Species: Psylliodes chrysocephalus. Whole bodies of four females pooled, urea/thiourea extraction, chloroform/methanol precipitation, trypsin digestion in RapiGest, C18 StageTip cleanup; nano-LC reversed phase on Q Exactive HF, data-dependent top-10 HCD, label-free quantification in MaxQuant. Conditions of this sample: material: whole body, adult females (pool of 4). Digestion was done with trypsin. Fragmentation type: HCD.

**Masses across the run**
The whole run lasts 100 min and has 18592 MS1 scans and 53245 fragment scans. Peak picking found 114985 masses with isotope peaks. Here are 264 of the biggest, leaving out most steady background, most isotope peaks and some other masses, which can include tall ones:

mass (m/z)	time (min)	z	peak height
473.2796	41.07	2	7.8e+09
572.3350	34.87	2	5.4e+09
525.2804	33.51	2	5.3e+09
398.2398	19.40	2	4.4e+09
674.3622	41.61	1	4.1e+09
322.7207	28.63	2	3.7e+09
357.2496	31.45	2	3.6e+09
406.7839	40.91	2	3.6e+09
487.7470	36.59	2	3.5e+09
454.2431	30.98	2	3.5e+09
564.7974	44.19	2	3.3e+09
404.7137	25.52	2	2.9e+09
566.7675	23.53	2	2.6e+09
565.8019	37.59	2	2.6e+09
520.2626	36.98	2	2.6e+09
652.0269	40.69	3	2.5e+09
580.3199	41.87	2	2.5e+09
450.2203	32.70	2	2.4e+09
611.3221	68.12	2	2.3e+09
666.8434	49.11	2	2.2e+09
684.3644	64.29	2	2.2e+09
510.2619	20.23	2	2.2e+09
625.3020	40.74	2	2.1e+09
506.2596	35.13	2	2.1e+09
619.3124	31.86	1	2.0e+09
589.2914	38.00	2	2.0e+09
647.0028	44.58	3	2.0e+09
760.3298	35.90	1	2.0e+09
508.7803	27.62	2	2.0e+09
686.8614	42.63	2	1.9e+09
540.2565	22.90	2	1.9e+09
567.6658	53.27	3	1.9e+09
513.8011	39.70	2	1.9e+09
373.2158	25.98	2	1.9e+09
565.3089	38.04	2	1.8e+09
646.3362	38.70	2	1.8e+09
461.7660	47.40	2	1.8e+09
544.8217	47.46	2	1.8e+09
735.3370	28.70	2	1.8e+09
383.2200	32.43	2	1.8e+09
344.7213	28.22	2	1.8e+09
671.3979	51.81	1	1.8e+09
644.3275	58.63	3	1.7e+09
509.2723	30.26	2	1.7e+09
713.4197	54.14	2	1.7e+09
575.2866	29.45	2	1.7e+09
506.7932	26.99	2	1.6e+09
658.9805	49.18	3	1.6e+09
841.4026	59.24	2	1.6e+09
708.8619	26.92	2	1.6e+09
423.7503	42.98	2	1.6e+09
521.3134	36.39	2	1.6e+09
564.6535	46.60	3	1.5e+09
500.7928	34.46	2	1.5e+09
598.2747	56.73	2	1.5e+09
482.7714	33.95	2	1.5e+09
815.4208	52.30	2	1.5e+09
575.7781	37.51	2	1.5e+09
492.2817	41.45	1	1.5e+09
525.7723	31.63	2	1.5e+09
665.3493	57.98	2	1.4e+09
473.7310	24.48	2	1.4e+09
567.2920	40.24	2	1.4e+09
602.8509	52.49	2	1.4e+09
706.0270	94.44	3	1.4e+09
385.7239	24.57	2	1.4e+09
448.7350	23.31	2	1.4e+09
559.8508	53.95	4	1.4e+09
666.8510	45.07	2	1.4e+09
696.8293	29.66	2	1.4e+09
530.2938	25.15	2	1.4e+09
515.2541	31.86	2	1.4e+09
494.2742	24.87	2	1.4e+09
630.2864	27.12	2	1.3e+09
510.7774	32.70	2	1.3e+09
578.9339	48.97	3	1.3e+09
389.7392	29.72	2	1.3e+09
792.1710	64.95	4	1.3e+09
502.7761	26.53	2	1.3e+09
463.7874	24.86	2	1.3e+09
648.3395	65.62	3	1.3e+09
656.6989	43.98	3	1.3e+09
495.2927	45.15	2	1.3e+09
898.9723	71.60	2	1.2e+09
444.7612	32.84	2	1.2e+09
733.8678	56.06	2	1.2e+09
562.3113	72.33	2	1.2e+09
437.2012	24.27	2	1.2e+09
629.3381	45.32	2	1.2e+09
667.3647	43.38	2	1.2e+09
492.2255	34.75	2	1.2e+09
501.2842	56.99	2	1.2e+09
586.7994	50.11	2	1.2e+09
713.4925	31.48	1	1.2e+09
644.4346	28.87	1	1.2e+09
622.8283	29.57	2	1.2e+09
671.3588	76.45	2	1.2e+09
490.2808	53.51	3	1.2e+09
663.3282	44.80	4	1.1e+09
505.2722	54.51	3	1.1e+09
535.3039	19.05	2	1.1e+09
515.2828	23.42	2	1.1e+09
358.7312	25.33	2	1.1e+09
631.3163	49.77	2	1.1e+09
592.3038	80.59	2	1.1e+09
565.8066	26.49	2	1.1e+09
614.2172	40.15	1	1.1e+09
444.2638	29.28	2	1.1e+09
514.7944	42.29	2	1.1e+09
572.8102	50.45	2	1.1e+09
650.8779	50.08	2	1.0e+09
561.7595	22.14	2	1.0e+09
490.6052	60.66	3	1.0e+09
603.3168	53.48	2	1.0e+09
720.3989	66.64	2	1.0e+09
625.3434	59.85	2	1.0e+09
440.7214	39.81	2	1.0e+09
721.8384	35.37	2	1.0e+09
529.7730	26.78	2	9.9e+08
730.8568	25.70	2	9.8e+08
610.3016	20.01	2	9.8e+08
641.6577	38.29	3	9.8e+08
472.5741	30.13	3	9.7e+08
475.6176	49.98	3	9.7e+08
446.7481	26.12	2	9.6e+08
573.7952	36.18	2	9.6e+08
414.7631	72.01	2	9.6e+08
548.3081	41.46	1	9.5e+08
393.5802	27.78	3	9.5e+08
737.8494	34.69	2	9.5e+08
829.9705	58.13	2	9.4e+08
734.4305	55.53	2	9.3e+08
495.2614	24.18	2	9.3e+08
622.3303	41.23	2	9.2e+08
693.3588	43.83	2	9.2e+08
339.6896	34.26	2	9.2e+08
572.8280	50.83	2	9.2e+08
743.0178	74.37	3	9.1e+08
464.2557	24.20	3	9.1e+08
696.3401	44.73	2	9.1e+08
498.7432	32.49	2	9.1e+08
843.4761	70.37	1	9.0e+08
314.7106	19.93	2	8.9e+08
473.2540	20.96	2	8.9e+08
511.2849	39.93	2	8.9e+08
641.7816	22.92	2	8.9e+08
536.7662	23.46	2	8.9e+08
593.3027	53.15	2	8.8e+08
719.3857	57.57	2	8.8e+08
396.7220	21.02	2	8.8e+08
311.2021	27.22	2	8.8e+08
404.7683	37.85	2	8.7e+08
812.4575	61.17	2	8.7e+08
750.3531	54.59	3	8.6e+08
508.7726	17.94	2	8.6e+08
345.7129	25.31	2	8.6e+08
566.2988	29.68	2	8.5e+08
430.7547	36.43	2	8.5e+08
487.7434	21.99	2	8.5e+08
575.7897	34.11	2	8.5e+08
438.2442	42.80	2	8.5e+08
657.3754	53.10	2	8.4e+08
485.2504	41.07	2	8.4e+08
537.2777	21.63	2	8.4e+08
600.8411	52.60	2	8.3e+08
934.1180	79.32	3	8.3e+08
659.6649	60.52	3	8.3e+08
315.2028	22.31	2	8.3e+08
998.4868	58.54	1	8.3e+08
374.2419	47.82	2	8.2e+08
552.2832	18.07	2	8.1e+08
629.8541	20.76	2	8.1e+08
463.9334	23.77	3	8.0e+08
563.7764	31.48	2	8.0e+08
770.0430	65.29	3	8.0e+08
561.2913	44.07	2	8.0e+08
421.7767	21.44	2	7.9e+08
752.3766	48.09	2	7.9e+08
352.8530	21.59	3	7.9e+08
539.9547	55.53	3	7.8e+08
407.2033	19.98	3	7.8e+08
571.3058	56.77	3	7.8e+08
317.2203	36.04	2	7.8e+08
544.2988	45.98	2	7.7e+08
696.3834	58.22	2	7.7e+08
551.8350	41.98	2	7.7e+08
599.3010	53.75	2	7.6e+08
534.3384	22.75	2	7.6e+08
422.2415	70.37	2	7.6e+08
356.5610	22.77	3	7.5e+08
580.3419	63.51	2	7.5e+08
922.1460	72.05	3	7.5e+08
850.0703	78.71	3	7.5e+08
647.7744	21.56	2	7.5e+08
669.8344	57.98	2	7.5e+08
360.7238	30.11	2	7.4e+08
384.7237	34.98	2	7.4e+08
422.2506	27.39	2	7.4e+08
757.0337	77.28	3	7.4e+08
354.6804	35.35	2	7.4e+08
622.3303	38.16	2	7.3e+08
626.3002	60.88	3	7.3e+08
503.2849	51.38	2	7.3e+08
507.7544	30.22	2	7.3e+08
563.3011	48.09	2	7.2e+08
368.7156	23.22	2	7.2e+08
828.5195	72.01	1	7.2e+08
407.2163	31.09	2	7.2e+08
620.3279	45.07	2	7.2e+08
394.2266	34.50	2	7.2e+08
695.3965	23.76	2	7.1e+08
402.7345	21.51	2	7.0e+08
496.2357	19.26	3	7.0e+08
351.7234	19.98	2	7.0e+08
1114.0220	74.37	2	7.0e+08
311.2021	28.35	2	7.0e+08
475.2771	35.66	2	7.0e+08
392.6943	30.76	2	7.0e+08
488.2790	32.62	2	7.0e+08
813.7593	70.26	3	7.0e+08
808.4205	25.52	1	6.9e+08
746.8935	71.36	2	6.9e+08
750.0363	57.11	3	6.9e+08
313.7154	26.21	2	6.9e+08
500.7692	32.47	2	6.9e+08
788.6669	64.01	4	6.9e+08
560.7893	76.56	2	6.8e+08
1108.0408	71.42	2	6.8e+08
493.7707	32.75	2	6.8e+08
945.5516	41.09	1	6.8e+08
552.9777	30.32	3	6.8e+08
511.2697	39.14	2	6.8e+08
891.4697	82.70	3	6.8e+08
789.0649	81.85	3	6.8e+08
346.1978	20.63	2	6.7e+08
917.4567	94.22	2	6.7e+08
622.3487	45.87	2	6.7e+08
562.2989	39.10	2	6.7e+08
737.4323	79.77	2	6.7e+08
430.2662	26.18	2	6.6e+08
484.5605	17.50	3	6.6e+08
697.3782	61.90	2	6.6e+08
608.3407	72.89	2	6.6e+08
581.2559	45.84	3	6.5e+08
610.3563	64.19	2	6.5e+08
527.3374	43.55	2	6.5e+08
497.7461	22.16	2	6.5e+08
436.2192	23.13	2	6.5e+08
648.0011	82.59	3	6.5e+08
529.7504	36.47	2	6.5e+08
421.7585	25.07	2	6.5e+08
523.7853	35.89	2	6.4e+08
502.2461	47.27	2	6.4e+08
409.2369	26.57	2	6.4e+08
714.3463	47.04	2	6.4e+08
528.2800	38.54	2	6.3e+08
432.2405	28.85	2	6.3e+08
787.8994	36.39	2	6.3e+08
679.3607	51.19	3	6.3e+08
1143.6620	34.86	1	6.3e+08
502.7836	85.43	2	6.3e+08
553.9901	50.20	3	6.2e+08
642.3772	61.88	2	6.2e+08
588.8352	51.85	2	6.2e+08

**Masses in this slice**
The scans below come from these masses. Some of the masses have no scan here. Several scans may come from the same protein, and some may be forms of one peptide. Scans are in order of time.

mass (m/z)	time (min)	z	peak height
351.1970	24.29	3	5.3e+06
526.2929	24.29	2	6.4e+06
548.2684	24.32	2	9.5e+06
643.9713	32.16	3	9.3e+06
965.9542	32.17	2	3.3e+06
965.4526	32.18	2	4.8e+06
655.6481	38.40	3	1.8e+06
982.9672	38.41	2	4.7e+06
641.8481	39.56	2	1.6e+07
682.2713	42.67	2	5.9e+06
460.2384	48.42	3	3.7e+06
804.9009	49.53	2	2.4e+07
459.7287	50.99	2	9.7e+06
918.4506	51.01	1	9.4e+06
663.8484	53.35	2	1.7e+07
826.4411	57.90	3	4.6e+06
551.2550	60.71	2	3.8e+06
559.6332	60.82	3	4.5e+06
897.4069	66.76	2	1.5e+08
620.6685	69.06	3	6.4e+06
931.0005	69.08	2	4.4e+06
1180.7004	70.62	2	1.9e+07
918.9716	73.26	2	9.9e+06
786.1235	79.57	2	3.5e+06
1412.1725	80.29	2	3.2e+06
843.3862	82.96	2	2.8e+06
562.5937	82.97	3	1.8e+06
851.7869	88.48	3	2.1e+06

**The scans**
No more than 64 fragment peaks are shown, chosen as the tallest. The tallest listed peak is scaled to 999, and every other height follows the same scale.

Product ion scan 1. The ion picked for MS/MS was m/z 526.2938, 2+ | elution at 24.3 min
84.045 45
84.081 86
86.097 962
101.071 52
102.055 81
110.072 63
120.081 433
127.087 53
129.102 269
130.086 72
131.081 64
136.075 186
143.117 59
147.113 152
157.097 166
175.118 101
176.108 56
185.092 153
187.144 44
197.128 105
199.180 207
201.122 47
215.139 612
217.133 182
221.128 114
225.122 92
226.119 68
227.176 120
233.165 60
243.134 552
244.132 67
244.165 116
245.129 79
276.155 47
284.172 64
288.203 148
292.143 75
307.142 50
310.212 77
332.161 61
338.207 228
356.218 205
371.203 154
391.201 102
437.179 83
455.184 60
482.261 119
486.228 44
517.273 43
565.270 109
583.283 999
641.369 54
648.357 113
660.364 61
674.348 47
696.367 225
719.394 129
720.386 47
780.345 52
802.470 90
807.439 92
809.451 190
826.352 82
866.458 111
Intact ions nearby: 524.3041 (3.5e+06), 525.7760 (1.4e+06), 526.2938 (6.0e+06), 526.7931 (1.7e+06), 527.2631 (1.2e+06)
Peak labels: 84.045 is imm E-H2O; 84.081 is imm K-NH3; 86.097 is imm L/I; 102.055 is a1; 110.072 is imm H; 129.102 is y1-H2O; 130.086 is y1-NH3; 147.113 is y1; 199.180 is int. LL-CO; 215.139 is a2; 225.122 is b2-H2O; 227.176 is int. LL; 243.134 is b2; 284.172 is y2; 292.143 is y5 2+; 338.207 is b3-H2O; 356.218 is b3; 371.203 is y3; 437.179 is int. PDSH; 486.228 is y4; 565.270 is y5-H2O; 583.283 is y5; 696.367 is y6; 809.451 is y7
First choice: ELLLPDSHK (almost certain)

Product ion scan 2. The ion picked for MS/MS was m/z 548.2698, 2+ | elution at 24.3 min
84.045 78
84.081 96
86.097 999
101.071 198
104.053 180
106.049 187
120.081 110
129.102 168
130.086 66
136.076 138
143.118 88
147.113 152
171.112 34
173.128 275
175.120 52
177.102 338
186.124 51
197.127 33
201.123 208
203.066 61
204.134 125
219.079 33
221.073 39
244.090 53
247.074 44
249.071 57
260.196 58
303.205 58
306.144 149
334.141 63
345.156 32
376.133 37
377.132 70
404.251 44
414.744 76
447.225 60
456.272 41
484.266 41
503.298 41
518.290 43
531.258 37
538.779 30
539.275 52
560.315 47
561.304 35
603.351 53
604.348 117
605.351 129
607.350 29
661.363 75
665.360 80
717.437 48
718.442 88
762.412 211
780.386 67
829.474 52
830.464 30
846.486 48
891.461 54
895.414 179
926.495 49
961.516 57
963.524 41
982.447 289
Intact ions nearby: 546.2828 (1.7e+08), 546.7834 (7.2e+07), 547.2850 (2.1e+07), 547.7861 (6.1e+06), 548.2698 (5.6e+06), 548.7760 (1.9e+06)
Peak labels: 84.081 is imm K-NH3; 86.097 is imm L/I; 120.081 is imm F; 129.102 is y1-H2O; 130.086 is y1-NH3; 147.113 is y1; 173.128 is a2; 186.124 is y2-H2O; 201.123 is b2; 203.066 is int. SD; 204.134 is y2; 303.205 is y3; 404.251 is y4; 518.290 is y5; 665.360 is y6; 780.386 is y7; 895.414 is y8; 982.447 is y9
First choice: ISDDFNTVGK (almost certain)

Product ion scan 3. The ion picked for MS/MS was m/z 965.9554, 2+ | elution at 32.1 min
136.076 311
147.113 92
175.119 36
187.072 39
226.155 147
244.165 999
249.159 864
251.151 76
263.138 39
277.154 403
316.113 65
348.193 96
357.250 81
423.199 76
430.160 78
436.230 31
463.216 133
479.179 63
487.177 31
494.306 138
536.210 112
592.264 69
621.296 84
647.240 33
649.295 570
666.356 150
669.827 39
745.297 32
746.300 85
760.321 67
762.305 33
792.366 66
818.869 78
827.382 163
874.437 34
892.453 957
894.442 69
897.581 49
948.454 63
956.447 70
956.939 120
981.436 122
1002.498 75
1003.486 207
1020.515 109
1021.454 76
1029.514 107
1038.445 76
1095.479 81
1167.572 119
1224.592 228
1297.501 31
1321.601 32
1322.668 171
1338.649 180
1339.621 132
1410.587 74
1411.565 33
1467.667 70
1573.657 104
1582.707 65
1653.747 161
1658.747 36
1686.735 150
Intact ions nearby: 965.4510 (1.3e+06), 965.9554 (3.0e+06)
Peak labels: 136.076 is imm Y; 147.113 is y1; 187.072 is int. AD; 226.155 is y2-H2O; 244.165 is y2; 249.159 is a2; 251.151 is int. HI; 277.154 is b2; 316.113 is int. ADE; 348.193 is b3; 357.250 is y3; 423.199 is int. GDHI; 463.216 is b4; 494.306 is y4; 536.210 is int. PEGDH; 592.264 is b5; 649.295 is int. PEGDHI; 666.356 is y6; 669.827 is y12 2+; 746.300 is b7-NH3; 818.869 is y15-NH3 2+; 827.382 is y15 2+; 874.437 is y8-H2O; 892.453 is y8; 956.447 is p-H2O 2+; 956.939 is p-NH3 2+; 1002.498 is y9-H2O; 1003.486 is y9-NH3; 1020.515 is y9; 1038.445 is b9; 1167.572 is y10; 1224.592 is y11; 1321.601 is y12-NH3; 1338.649 is y12; 1467.667 is y13; 1573.657 is b14; 1582.707 is y14; 1653.747 is y15; 1658.747 is a15; 1686.735 is b15
First choice: YIADENGFQPEGDHIPK as its M+1 isotope (almost certain)

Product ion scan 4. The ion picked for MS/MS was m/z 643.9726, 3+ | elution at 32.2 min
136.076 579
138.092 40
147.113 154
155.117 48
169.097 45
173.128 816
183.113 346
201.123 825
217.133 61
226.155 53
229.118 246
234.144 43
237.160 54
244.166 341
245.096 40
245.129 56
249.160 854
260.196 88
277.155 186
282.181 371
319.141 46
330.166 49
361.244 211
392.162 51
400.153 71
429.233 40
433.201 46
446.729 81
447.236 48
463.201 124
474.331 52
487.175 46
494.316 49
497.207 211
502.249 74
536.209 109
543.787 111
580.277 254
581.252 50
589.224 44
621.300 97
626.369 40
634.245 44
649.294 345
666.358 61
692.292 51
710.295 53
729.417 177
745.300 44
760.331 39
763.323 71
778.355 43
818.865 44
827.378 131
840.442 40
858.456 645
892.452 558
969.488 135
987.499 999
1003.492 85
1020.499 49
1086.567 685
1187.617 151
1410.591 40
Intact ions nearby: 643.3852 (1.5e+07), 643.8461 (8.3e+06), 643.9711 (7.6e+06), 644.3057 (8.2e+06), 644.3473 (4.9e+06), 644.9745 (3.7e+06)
Peak labels: 136.076 is imm Y; 147.113 is y1; 226.155 is y2-H2O; 244.166 is y2; 249.160 is a2; 277.155 is b2; 319.141 is int. NGF; 446.729 is y8 2+; 502.249 is y9-NH3 2+; 536.209 is int. PEGDH; 649.294 is int. PEGDHI; 666.358 is y6; 763.323 is b7; 818.865 is y15-NH3 2+; 827.378 is y15 2+; 892.452 is y8; 1003.492 is y9-NH3
First choice: YIADENGFQPEGDHIPK (almost certain)

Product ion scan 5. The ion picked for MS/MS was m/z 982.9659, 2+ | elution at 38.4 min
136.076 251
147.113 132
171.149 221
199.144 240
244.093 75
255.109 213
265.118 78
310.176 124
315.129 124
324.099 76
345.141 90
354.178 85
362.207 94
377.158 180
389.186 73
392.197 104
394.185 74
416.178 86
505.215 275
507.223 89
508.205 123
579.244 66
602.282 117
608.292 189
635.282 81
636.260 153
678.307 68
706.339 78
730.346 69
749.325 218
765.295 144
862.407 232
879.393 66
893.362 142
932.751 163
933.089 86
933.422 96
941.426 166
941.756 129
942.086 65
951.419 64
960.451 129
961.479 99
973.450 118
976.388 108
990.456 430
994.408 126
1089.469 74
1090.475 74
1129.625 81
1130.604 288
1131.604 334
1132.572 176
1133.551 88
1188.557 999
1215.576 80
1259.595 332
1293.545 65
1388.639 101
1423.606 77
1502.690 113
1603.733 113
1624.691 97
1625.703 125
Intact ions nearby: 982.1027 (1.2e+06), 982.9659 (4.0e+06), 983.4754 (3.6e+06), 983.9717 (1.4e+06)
Peak labels: 136.076 is imm Y; 147.113 is y1; 171.149 is a2; 199.144 is b2; 310.176 is y2; 315.129 is int. NEA; 345.141 is int. TNE; 362.207 is b3; 416.178 is int. TNEA; 508.205 is int. YTNE; 602.282 is y4; 706.339 is b6; 730.346 is y5; 990.456 is y7; 1188.557 is y9; 1259.595 is y10; 1388.639 is y11; 1502.690 is y12; 1603.733 is y13
First choice: VVYTNEAPTPYQYEYK (almost certain)

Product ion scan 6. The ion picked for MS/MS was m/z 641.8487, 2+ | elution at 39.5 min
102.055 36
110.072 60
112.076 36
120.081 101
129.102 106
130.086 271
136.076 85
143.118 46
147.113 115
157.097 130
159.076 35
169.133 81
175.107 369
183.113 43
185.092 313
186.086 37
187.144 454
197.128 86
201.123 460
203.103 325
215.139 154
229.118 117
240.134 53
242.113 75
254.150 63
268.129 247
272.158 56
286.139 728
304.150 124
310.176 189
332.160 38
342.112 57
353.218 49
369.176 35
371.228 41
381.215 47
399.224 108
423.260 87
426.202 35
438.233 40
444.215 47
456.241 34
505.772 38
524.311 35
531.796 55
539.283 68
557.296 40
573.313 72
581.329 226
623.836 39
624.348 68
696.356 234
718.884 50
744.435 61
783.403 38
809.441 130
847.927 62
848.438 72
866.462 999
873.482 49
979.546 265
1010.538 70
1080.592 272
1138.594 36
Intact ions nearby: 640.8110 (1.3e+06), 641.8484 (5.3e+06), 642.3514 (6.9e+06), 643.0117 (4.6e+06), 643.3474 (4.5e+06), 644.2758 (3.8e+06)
Peak labels: 129.102 is y1-H2O; 130.086 is y1-NH3; 136.076 is imm Y; 147.113 is y1; 159.076 is int. GT; 175.107 is a2; 185.092 is b2-H2O; 187.144 is int. TI-CO; 197.128 is int. TI-H2O; 201.123 is int. ID-CO; 203.103 is b2; 215.139 is int. TI; 229.118 is int. ID; 254.150 is int. TIG-H2O; 272.158 is int. TIG; 286.139 is b3-H2O; 304.150 is b3; 310.176 is y2; 399.224 is b4-H2O; 423.260 is y3; 456.241 is b5-H2O; 524.311 is y4; 531.796 is y10-H2O 2+; 581.329 is y5; 696.356 is y6; 809.441 is y7; 866.462 is y8; 979.546 is y9; 1080.592 is y10
First choice: TTTIGIDGTLYK (almost certain)

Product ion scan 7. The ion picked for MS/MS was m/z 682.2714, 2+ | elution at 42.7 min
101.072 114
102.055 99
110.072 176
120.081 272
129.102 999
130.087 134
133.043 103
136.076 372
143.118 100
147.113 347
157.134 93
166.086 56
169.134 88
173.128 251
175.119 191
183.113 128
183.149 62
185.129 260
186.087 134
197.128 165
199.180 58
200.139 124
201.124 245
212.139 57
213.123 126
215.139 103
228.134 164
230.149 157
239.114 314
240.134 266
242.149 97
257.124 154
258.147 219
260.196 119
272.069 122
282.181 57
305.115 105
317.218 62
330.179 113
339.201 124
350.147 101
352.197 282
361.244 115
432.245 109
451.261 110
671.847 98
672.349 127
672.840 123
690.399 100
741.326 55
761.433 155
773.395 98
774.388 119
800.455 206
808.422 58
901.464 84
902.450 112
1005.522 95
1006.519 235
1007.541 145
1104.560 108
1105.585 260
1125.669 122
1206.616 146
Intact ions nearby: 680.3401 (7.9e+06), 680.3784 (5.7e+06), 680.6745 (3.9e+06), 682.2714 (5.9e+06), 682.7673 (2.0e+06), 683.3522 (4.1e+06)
Peak labels: nothing assigned
First choice: unassigned

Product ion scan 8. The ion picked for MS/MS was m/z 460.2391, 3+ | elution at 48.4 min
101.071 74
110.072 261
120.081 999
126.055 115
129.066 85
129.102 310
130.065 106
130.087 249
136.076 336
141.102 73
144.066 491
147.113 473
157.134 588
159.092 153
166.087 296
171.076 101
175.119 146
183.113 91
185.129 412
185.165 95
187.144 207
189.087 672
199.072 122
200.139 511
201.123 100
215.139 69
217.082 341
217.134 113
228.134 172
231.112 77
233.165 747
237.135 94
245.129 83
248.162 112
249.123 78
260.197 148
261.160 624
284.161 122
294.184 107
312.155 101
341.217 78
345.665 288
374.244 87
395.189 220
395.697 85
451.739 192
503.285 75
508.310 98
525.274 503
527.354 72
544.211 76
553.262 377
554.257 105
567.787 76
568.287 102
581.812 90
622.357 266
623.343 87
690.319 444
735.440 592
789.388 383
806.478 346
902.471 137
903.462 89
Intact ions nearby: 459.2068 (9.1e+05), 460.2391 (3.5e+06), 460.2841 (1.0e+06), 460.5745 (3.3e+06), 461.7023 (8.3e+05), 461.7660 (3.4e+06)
Peak labels: 110.072 is imm H; 120.081 is imm F; 129.102 is y1-H2O; 130.087 is y1-NH3; 147.113 is y1; 166.087 is y3-H2O 2+; 187.144 is int. TI-CO; 189.087 is a2; 199.072 is b2-H2O; 215.139 is int. TI; 217.082 is b2; 233.165 is int. IF-CO; 237.135 is int. VH; 261.160 is int. IF; 312.155 is b3-H2O; 345.665 is y6 2+; 374.244 is int. IFI; 451.739 is y8 2+; 525.274 is y9 2+; 553.262 is y5; 581.812 is y10 2+; 690.319 is y6; 789.388 is y7; 902.471 is y8
First choice: DTIFIVHGFSDK (almost certain)

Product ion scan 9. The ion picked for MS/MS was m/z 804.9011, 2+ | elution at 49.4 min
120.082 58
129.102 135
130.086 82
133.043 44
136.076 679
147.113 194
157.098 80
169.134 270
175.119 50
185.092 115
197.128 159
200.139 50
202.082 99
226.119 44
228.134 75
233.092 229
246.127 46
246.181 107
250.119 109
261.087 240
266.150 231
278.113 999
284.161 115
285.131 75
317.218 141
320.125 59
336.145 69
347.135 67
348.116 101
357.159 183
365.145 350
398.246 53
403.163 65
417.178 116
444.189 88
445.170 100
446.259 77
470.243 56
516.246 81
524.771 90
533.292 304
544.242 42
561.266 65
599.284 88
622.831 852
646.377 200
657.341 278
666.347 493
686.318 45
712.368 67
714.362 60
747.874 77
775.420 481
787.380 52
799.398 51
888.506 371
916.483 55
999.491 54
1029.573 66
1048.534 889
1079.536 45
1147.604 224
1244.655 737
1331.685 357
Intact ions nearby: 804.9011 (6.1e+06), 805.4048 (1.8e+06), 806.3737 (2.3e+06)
Peak labels: 129.102 is y1-H2O; 130.086 is y1-NH3; 133.043 is imm C(cam); 136.076 is imm Y; 147.113 is y1; 157.098 is int. SP-CO; 169.134 is int. PV-CO; 185.092 is int. SP; 197.128 is int. PV; 202.082 is int. NS; 246.181 is y2; 250.119 is a2; 261.087 is b2-NH3; 266.150 is int. SPV-H2O; 278.113 is b2; 284.161 is int. SPV; 317.218 is y3; 347.135 is b3-H2O; 348.116 is b3-NH3; 357.159 is int. PVC(cam); 365.145 is b3; 403.163 is int. C(cam)IE; 444.189 is b4-H2O; 445.170 is b4-NH3; 446.259 is y4; 470.243 is int. PVC(cam)I; 516.246 is int. C(cam)IEI; 524.771 is y9 2+; 533.292 is y5; 544.242 is b5-NH3; 561.266 is b5; 599.284 is int. PVC(cam)IE; 622.831 is y11 2+; 646.377 is y6; 657.341 is y12-H2O 2+; 666.347 is y12 2+; 712.368 is int. PVC(cam)IEI; 714.362 is y13-H2O 2+; 775.420 is y7; 888.506 is y8; 1048.534 is y9; 1147.604 is y10; 1244.655 is y11; 1331.685 is y12
First choice: YNSPVC(cam)IEISEAVK (almost certain)

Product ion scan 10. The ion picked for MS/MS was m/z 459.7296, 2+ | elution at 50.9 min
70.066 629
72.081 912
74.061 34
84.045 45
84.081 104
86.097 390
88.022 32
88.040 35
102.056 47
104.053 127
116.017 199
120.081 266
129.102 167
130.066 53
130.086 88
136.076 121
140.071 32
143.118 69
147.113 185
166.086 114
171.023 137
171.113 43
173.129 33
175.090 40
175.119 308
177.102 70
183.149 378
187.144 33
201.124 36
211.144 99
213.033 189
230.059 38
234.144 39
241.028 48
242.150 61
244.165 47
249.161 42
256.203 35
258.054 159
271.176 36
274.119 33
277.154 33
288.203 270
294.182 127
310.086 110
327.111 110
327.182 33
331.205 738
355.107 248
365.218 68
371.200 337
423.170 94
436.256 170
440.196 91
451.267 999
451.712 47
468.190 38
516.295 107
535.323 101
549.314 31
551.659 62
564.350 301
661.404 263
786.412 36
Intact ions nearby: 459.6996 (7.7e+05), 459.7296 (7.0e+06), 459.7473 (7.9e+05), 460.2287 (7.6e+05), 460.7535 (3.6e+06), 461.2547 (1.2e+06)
Peak labels: 70.066 is imm P; 86.097 is imm L/I; 136.076 is imm Y; 175.119 is y1; 183.149 is int. PI-CO; 211.144 is int. PI; 230.059 is a2; 241.028 is b2-NH3; 249.161 is int. IY-CO; 258.054 is b2; 271.176 is y2-NH3; 277.154 is int. IY; 288.203 is y2; 327.111 is a3; 331.205 is y5 2+; 355.107 is b3; 371.200 is y6-NH3 2+; 440.196 is a4; 451.267 is y3; 468.190 is b4; 564.350 is y4; 661.404 is y5
First choice: C(cam)N(-nh3)PIYLR (highly likely)

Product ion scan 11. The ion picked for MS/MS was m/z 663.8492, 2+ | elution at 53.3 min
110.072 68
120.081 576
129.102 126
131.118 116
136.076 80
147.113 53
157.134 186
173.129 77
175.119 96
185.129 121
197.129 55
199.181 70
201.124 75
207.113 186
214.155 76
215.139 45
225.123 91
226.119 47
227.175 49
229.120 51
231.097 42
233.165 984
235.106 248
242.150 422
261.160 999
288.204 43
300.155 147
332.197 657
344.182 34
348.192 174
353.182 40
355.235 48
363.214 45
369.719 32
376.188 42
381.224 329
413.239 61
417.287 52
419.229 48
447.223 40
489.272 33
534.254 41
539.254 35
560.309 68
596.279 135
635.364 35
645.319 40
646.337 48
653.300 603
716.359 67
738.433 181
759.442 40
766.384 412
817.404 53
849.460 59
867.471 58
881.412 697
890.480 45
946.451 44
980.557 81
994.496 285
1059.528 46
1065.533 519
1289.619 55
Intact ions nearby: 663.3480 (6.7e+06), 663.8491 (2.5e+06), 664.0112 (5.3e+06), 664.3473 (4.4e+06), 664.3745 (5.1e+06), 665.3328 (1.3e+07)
Peak labels: 120.081 is imm F; 136.076 is imm Y; 157.134 is int. LA-CO; 175.119 is y1; 185.129 is int. LA; 201.124 is int. ID-CO; 229.120 is int. ID; 233.165 is a2; 261.160 is b2; 300.155 is int. AID; 332.197 is b3; 413.239 is int. LAID; 539.254 is y4; 560.309 is b5; 596.279 is y5; 653.300 is y6; 766.384 is y7; 881.412 is y8; 994.496 is y9; 1065.533 is y10
First choice: FLAIDLGGSNYR as its M+1 isotope (almost certain)

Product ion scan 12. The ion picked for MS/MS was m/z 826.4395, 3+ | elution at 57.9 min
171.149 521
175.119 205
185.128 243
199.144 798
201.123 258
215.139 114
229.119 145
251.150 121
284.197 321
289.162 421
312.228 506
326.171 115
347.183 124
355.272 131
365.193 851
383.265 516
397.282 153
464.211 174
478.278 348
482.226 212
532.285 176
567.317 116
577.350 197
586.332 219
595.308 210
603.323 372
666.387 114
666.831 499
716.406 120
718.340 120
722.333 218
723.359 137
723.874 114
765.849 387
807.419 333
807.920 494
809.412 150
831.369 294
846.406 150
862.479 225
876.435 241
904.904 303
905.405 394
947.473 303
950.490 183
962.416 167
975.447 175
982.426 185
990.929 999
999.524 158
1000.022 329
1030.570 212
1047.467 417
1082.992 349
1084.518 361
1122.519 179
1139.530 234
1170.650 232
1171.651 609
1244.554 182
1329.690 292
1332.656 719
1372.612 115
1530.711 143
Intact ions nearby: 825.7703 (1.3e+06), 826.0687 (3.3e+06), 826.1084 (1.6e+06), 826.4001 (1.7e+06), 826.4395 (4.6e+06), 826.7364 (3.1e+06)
Peak labels: 175.119 is y1; 289.162 is y2; 326.171 is int. LDP; 347.183 is b3-H2O; 365.193 is b3; 383.265 is int. IVGL; 478.278 is b4; 532.285 is y4; 577.350 is b5; 666.831 is y11 2+; 807.419 is y14 2+; 807.920 is y14 2+ isotope; 846.406 is y7; 862.479 is b8; 975.447 is y8; 999.524 is y18 2+; 1000.022 is y18 2+ isotope; 1030.570 is b10; 1122.519 is y9; 1332.656 is y11
First choice: LNHIVGLDPALPLFEQADKDNR as its M+2 isotope (almost certain)

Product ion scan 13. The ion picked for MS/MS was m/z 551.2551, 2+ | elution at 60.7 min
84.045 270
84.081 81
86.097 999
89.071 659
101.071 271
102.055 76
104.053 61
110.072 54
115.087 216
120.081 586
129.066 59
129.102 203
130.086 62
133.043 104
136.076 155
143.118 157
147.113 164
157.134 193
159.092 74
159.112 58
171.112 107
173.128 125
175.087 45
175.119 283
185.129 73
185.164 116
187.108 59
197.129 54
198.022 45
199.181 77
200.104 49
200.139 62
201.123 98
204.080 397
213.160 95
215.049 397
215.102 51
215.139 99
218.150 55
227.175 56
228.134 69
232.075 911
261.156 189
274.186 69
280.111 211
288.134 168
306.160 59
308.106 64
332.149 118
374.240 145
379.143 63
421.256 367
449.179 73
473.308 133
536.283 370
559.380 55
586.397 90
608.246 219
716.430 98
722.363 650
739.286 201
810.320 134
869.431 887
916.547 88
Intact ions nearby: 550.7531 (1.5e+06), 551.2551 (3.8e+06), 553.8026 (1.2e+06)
Peak labels: 120.081 is imm F; 133.043 is imm C(cam); 159.092 is imm W; 175.119 is y1; 204.080 is a2; 232.075 is b2; 274.186 is y2; 379.143 is b3; 421.256 is y3; 449.179 is int. FWD; 536.283 is y4; 722.363 is y5; 869.431 is y6
First choice: AC(cam)FWDFVR as its M+1 isotope (almost certain)

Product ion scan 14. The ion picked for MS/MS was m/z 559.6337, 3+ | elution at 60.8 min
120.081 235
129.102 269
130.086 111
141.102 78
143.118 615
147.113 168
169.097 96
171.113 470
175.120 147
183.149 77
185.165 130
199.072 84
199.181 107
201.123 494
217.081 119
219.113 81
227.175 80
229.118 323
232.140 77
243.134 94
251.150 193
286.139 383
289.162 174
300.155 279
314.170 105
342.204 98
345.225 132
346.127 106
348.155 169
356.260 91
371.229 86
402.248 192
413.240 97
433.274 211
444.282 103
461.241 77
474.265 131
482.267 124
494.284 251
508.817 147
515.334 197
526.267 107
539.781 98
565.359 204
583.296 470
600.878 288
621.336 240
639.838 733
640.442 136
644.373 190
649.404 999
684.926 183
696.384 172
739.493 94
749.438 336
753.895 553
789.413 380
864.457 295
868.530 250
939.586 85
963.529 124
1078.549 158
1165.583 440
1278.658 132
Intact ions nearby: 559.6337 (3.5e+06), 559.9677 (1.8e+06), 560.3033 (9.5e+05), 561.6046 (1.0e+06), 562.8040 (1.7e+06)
Peak labels: 120.081 is imm F; 143.118 is a2; 171.113 is b2; 175.120 is y1; 199.181 is int. IL-CO; 201.123 is int. LS; 227.175 is int. IL; 229.118 is int. DI; 232.140 is y2; 243.134 is int. EL; 286.139 is b3; 300.155 is int. ADI; 342.204 is int. DIL; 345.225 is y3; 413.240 is int. ADIL; 474.265 is y4; 482.267 is y8 2+; 539.781 is y9 2+; 583.296 is y10 2+; 621.336 is y5; 639.838 is y11 2+; 696.384 is y12 2+; 749.438 is y6; 753.895 is y13 2+; 789.413 is y14 2+; 864.457 is y7; 963.529 is y8; 1078.549 is y9; 1165.583 is y10; 1278.658 is y11
First choice: VADILSDVDKFELGR (almost certain)

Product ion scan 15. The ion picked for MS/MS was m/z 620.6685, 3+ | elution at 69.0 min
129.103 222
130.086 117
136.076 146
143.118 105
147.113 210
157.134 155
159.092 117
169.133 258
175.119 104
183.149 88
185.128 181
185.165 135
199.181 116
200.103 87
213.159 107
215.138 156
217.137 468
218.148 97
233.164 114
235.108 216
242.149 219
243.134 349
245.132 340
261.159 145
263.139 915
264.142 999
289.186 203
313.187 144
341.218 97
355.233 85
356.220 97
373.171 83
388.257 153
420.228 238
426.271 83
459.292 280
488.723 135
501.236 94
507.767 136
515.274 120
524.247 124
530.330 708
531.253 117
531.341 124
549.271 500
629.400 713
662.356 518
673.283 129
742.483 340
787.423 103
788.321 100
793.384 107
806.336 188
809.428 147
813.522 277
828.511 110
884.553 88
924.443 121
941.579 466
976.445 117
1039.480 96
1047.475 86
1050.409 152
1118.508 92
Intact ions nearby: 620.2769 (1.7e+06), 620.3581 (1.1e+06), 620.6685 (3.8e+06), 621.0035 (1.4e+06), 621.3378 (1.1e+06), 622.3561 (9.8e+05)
Peak labels: 129.103 is y1-H2O; 130.086 is y1-NH3; 147.113 is y1; 200.103 is int. GAA; 217.137 is a2; 218.148 is y2; 242.149 is int. IGA; 245.132 is b2; 289.186 is y3; 313.187 is int. IGAA; 341.218 is int. VAAV; 355.233 is int. AALV; 388.257 is y4; 459.292 is y5; 530.330 is y6; 629.400 is y7; 742.483 is y8; 788.321 is b9-H2O; 806.336 is b9; 813.522 is y9; 884.553 is y10; 941.579 is y11; 976.445 is b11; 1047.475 is b12; 1118.508 is b13
First choice: IMASSDGSGIGAALVAAVAAK (almost certain)

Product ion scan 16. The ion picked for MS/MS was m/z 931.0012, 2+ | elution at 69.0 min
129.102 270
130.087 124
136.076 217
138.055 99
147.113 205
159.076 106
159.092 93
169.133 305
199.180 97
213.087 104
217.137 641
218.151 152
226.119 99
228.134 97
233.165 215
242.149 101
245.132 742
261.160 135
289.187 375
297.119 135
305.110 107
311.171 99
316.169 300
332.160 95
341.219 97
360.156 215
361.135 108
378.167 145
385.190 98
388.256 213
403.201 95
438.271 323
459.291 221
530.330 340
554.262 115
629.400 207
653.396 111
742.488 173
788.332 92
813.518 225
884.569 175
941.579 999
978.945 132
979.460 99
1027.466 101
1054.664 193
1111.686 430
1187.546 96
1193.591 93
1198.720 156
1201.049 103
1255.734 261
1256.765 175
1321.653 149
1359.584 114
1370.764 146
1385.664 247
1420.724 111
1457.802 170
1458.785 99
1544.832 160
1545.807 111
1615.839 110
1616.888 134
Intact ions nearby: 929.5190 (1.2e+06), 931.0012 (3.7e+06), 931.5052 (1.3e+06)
Peak labels: 129.102 is y1-H2O; 130.087 is y1-NH3; 147.113 is y1; 159.076 is int. AS; 217.137 is a2; 218.151 is y2; 228.134 is int. GIG; 242.149 is int. IGA; 245.132 is b2; 289.187 is y3; 316.169 is b3; 341.219 is int. VAAV; 361.135 is int. ASSD; 385.190 is b4-H2O; 388.256 is y4; 403.201 is b4; 459.291 is y5; 530.330 is y6; 629.400 is y7; 742.488 is y8; 788.332 is b9-H2O; 813.518 is y9; 884.569 is y10; 941.579 is y11; 1054.664 is y12; 1111.686 is y13; 1198.720 is y14; 1255.734 is y15; 1370.764 is y16; 1457.802 is y17; 1544.832 is y18
First choice: IMASSDGSGIGAALVAAVAAK as its M+1 isotope (almost certain)

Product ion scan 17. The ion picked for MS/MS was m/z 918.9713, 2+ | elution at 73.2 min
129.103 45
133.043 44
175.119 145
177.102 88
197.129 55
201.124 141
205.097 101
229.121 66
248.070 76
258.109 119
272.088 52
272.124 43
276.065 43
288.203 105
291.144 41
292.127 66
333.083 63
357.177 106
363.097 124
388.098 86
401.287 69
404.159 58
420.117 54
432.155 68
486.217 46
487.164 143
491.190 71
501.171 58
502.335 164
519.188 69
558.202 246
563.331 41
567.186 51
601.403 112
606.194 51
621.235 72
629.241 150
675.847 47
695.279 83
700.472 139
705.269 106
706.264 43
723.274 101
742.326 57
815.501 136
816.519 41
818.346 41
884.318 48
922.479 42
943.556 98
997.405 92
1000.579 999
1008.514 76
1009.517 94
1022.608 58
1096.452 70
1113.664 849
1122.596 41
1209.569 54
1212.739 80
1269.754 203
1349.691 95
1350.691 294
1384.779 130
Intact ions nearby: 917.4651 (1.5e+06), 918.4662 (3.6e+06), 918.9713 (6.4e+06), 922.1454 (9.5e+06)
Peak labels: 133.043 is imm C(cam); 175.119 is y1; 177.102 is a2; 201.124 is int. VT; 205.097 is b2; 248.070 is int. SC(cam); 272.124 is int. DGV; 276.065 is int. C(cam)D; 288.203 is y2; 292.127 is b3; 333.083 is int. C(cam)DG; 363.097 is int. SC(cam)D; 401.287 is y3; 420.117 is int. SC(cam)DG; 432.155 is int. C(cam)DGV; 502.335 is y4; 567.186 is b5; 601.403 is y5; 606.194 is b6-H2O; 695.279 is a7; 700.472 is y6; 705.269 is b7-H2O; 723.274 is b7; 815.501 is y7; 818.346 is b8-H2O; 943.556 is y8; 1000.579 is y9; 1113.664 is y10; 1212.739 is y11; 1269.754 is y12; 1384.779 is y13
First choice: GFSC(cam)DGVIGQDVVTLLR as its M+1 isotope (almost certain)

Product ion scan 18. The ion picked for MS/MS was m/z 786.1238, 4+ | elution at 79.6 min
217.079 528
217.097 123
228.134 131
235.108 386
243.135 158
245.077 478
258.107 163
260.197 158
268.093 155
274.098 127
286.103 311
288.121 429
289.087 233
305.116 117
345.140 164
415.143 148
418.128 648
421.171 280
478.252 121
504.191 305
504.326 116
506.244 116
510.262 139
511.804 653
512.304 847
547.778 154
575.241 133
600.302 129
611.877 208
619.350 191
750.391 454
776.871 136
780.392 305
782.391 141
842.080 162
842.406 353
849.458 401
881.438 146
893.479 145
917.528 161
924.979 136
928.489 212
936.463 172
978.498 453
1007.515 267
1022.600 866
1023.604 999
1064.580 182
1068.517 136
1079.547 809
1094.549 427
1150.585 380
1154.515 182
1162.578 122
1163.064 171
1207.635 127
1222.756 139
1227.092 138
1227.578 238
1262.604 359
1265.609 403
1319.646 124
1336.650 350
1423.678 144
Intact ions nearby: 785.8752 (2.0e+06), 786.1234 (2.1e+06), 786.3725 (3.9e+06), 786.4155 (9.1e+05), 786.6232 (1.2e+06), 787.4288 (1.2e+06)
Peak labels: 217.079 is b2; 286.103 is b3-H2O; 288.121 is int. SEA; 415.143 is b4-H2O; 421.171 is int. QEY; 504.191 is b5; 547.778 is y9 2+; 780.392 is y6; 842.080 is y21 3+; 893.479 is y7; 936.463 is y15 2+; 1007.515 is y8; 1094.549 is y9; 1162.578 is y19 2+; 1207.635 is y10; 1227.092 is y20 2+; 1262.604 is y21 2+
First choice: DTSEAIAEDVTHPFQEYLSNIENDFKK as its M+1 isotope (highly likely)

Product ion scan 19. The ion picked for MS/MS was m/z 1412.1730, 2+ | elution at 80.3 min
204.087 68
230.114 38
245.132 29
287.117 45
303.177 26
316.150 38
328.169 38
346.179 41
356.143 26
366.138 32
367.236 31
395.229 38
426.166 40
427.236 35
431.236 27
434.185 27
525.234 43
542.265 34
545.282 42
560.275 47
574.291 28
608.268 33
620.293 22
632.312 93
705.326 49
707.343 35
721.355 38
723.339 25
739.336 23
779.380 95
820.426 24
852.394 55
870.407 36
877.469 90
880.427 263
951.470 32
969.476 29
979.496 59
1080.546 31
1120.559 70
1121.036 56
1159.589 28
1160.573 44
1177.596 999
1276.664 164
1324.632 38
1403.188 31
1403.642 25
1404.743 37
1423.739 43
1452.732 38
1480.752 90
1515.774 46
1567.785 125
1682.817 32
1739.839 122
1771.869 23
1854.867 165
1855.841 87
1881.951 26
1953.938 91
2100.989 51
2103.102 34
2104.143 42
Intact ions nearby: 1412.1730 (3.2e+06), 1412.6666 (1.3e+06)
Peak labels: 245.132 is b2; 303.177 is y2; 316.150 is int. TVD; 328.169 is b3-H2O; 346.179 is b3; 426.166 is int. DYF; 427.236 is b4-H2O; 431.236 is y3; 525.234 is int. VDYF; 542.265 is b5-H2O; 545.282 is y4; 560.275 is b5; 632.312 is y5; 705.326 is b6-H2O; 723.339 is b6; 779.380 is y6; 852.394 is b7-H2O; 870.407 is b7; 880.427 is y7; 951.470 is b8-H2O; 969.476 is b8; 979.496 is y8; 1080.546 is y9; 1159.589 is y10-H2O; 1160.573 is y10-NH3; 1177.596 is y10; 1276.664 is y11; 1423.739 is y12; 1480.752 is y13; 1567.785 is y14; 1682.817 is y15; 1739.839 is y16; 1854.867 is y17; 1953.938 is y18; 2100.989 is y19
First choice: LMTVDYFVDGDSGFVPTVTFSNQQR (almost certain)

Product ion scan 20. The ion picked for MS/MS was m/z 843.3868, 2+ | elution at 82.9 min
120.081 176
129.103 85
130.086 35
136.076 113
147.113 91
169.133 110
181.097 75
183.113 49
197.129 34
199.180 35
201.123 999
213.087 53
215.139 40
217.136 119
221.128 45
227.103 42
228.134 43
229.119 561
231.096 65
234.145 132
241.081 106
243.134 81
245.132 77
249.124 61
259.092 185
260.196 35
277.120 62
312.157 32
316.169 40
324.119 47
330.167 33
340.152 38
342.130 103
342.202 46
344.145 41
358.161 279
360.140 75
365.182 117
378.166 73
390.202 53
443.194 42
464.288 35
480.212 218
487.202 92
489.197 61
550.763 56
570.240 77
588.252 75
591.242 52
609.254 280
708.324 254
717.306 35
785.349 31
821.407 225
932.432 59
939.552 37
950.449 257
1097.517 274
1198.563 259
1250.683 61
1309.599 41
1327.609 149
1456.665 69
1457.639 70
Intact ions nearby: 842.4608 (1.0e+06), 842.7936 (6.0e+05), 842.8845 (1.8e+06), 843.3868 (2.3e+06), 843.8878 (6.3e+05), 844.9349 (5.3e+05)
Peak labels: 120.081 is imm F; 129.103 is y1-H2O; 130.086 is y1-NH3; 147.113 is y1; 201.123 is a2; 213.087 is int. ET-H2O; 215.139 is int. LE-CO; 221.128 is int. TF-CO; 229.119 is b2; 231.096 is int. ET; 234.145 is y2; 241.081 is int. EE-H2O; 243.134 is int. LE; 249.124 is int. TF; 259.092 is int. EE; 277.120 is int. FE; 330.167 is a3; 340.152 is b3-H2O; 342.130 is int. EET-H2O; 342.202 is int. ELV; 344.145 is int. VED; 358.161 is b3; 360.140 is int. EET; 365.182 is y3; 378.166 is int. ETF; 390.202 is int. FEL; 480.212 is y4; 487.202 is b4; 570.240 is b5-H2O; 588.252 is b5; 591.242 is y5-H2O; 609.254 is y5; 708.324 is y6; 717.306 is b6-H2O; 821.407 is y7; 932.432 is y8-H2O; 950.449 is y8; 1097.517 is y9; 1198.563 is y10; 1309.599 is y11-H2O; 1327.609 is y11
First choice: DLEETFELVEDMSK as its M+1 isotope (almost certain)

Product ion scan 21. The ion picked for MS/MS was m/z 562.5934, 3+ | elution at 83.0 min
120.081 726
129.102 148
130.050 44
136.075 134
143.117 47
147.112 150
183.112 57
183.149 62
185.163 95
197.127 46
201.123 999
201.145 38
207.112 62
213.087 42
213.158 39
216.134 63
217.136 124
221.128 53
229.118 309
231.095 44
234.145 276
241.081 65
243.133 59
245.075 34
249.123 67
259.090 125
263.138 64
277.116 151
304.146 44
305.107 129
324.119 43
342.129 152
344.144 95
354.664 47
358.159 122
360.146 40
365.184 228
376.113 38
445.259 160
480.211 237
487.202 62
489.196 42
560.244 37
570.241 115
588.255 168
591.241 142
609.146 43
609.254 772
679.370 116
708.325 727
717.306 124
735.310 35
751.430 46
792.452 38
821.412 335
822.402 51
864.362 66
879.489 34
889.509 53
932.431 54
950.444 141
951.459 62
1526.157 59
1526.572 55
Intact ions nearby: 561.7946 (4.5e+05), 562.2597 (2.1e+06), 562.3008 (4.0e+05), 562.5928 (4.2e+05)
Peak labels: 120.081 is imm F; 129.102 is y1-H2O; 147.112 is y1; 185.163 is int. LV-CO; 201.123 is a2; 213.087 is int. ET-H2O; 213.158 is int. LV; 216.134 is y2-H2O; 221.128 is int. TF-CO; 229.118 is b2; 231.095 is int. ET; 234.145 is y2; 241.081 is int. EE-H2O; 243.133 is int. LE; 245.075 is int. ED; 249.123 is int. TF; 259.090 is int. EE; 277.116 is int. FE; 344.144 is int. VED; 354.664 is y6 2+; 358.159 is b3; 365.184 is y3; 376.113 is int. EDM; 480.211 is y4; 487.202 is b4; 570.241 is b5-H2O; 588.255 is b5; 591.241 is y5-H2O; 609.254 is y5; 708.325 is y6; 717.306 is b6-H2O; 735.310 is b6; 821.412 is y7; 864.362 is b7; 932.431 is y8-H2O; 950.444 is y8
First choice: DLEETFELVEDMSK as its M+1 isotope (almost certain)

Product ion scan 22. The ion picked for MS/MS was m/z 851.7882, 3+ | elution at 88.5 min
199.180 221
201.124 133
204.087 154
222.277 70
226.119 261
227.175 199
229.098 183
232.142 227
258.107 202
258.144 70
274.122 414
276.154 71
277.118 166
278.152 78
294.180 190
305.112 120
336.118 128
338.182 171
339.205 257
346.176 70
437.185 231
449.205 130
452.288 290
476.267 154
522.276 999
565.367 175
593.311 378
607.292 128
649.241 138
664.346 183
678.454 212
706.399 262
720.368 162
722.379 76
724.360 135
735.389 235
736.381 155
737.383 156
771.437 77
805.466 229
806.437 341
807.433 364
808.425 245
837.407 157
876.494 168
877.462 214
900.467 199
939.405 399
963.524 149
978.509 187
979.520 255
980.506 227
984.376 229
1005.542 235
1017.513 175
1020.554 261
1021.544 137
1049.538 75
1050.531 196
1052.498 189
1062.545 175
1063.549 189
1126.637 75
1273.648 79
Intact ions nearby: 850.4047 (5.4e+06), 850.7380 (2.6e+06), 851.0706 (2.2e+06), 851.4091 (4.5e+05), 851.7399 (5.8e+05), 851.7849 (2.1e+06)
Peak labels: 199.180 is a2; 227.175 is b2; 258.144 is int. SAV; 294.180 is y2; 336.118 is int. YGD; 339.205 is int. LPQ; 449.205 is int. TAFE; 452.288 is b4; 522.276 is y4; 565.367 is b5; 593.311 is y5; 678.454 is b6; 706.399 is y6; 805.466 is y7; 876.494 is y8; 963.524 is y9; 1020.554 is y10; 1126.637 is b10
First choice: ILPQLITAFEYGDAGSAVLAPMFK as its M+1 isotope (almost certain)

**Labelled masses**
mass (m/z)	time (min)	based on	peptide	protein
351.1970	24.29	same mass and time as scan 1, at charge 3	ELLLPDSHK	Phosphotransferase (A0A9P0GD33)
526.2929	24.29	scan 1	ELLLPDSHK	Phosphotransferase (A0A9P0GD33)
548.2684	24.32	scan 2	ISDDFNTVGK	Phosphotransferase (A0A9P0GD33)
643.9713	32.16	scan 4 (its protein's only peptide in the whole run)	YIADENGFQPEGDHIPK	Uncharacterized protein (A0A9P0GCT4) (rests on one peptide)
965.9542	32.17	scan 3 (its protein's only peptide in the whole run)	YIADENGFQPEGDHIPK as its M+1 isotope	Uncharacterized protein (A0A9P0GCT4) (rests on one peptide)
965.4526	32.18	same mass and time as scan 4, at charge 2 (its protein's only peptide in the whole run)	YIADENGFQPEGDHIPK	Uncharacterized protein (A0A9P0GCT4) (rests on one peptide)
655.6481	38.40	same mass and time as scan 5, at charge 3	VVYTNEAPTPYQYEYK	Uncharacterized protein (A0A9P0CLK8)
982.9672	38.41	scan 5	VVYTNEAPTPYQYEYK	Uncharacterized protein (A0A9P0CLK8)
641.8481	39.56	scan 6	TTTIGIDGTLYK	Phosphotransferase (A0A9P0GD33)
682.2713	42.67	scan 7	no label	-
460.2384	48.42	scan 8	DTIFIVHGFSDK	Lipase domain-containing protein (A0A9P0GFC2)
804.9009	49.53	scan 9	YNSPVC(cam)IEISEAVK	Lipase domain-containing protein (A0A9P0GFC2)
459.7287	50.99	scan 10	C(cam)N(-nh3)PIYLR	Phosphotransferase (A0A9P0GD33)
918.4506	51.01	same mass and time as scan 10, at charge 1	C(cam)N(-nh3)PIYLR	Phosphotransferase (A0A9P0GD33)
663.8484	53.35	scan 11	FLAIDLGGSNYR as its M+1 isotope	Phosphotransferase (A0A9P0GD33)
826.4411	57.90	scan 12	LNHIVGLDPALPLFEQADKDNR as its M+2 isotope	Lipase domain-containing protein (A0A9P0GFC2)
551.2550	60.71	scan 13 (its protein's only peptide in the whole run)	AC(cam)FWDFVR as its M+1 isotope	CHK kinase-like domain-containing protein (A0A9P0CJB1) (rests on one peptide)
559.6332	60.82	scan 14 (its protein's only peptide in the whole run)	VADILSDVDKFELGR	CHK kinase-like domain-containing protein (A0A9P0CJB1) (rests on one peptide)
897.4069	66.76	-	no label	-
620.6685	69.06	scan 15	IMASSDGSGIGAALVAAVAAK	Phosphotransferase (A0A9P0GD33)
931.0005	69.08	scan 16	IMASSDGSGIGAALVAAVAAK as its M+1 isotope	Phosphotransferase (A0A9P0GD33)
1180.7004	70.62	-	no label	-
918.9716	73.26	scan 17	GFSC(cam)DGVIGQDVVTLLR as its M+1 isotope	Phosphotransferase (A0A9P0GD33)
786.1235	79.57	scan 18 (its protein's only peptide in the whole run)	DTSEAIAEDVTHPFQEYLSNIENDFKK as its M+1 isotope	CHK kinase-like domain-containing protein (A0A9P0CJB1) (rests on one peptide)
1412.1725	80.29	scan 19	LMTVDYFVDGDSGFVPTVTFSNQQR	Uncharacterized protein (A0A9P0CLK8)
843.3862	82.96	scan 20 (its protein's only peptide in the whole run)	DLEETFELVEDMSK as its M+1 isotope	CHK kinase-like domain-containing protein (A0A9P0CJB1) (rests on one peptide)
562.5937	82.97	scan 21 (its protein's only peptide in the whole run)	DLEETFELVEDMSK as its M+1 isotope	CHK kinase-like domain-containing protein (A0A9P0CJB1) (rests on one peptide)
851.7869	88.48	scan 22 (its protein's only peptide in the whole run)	ILPQLITAFEYGDAGSAVLAPMFK as its M+1 isotope	N-terminal kinase-like protein (A0A9P0D5I9) (rests on one peptide)

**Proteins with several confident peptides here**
- Scans 1, 2, 6, 10, 11, 15, 16 and 17: 7 peptides of Phosphotransferase (PSYICH_LOCUS6311, A0A9P0GD33). These scans cover residues 20-26, 92-103, 184-200, 337-346, 416-427, 442-450 and 453-473 of its 499 residues.
- Scans 5 and 19: 2 peptides of Uncharacterized protein (PSYICH_LOCUS3268, A0A9P0CLK8). These scans cover residues 106-121 and 156-180 of its 182 residues.
- Scans 8, 9 and 12: 3 peptides of Lipase domain-containing protein (PSYICH_LOCUS8696, A0A9P0GFC2). These scans cover residues 65-90 and 165-186 of its 303 residues.
- Scans 13, 14, 18, 20 and 21: 4 peptides of CHK kinase-like domain-containing protein (PSYICH_LOCUS1217, A0A9P0CJB1). These scans cover residues 296-303, 1819-1833, 2233-2259 and 3568-3581 of its 4074 residues.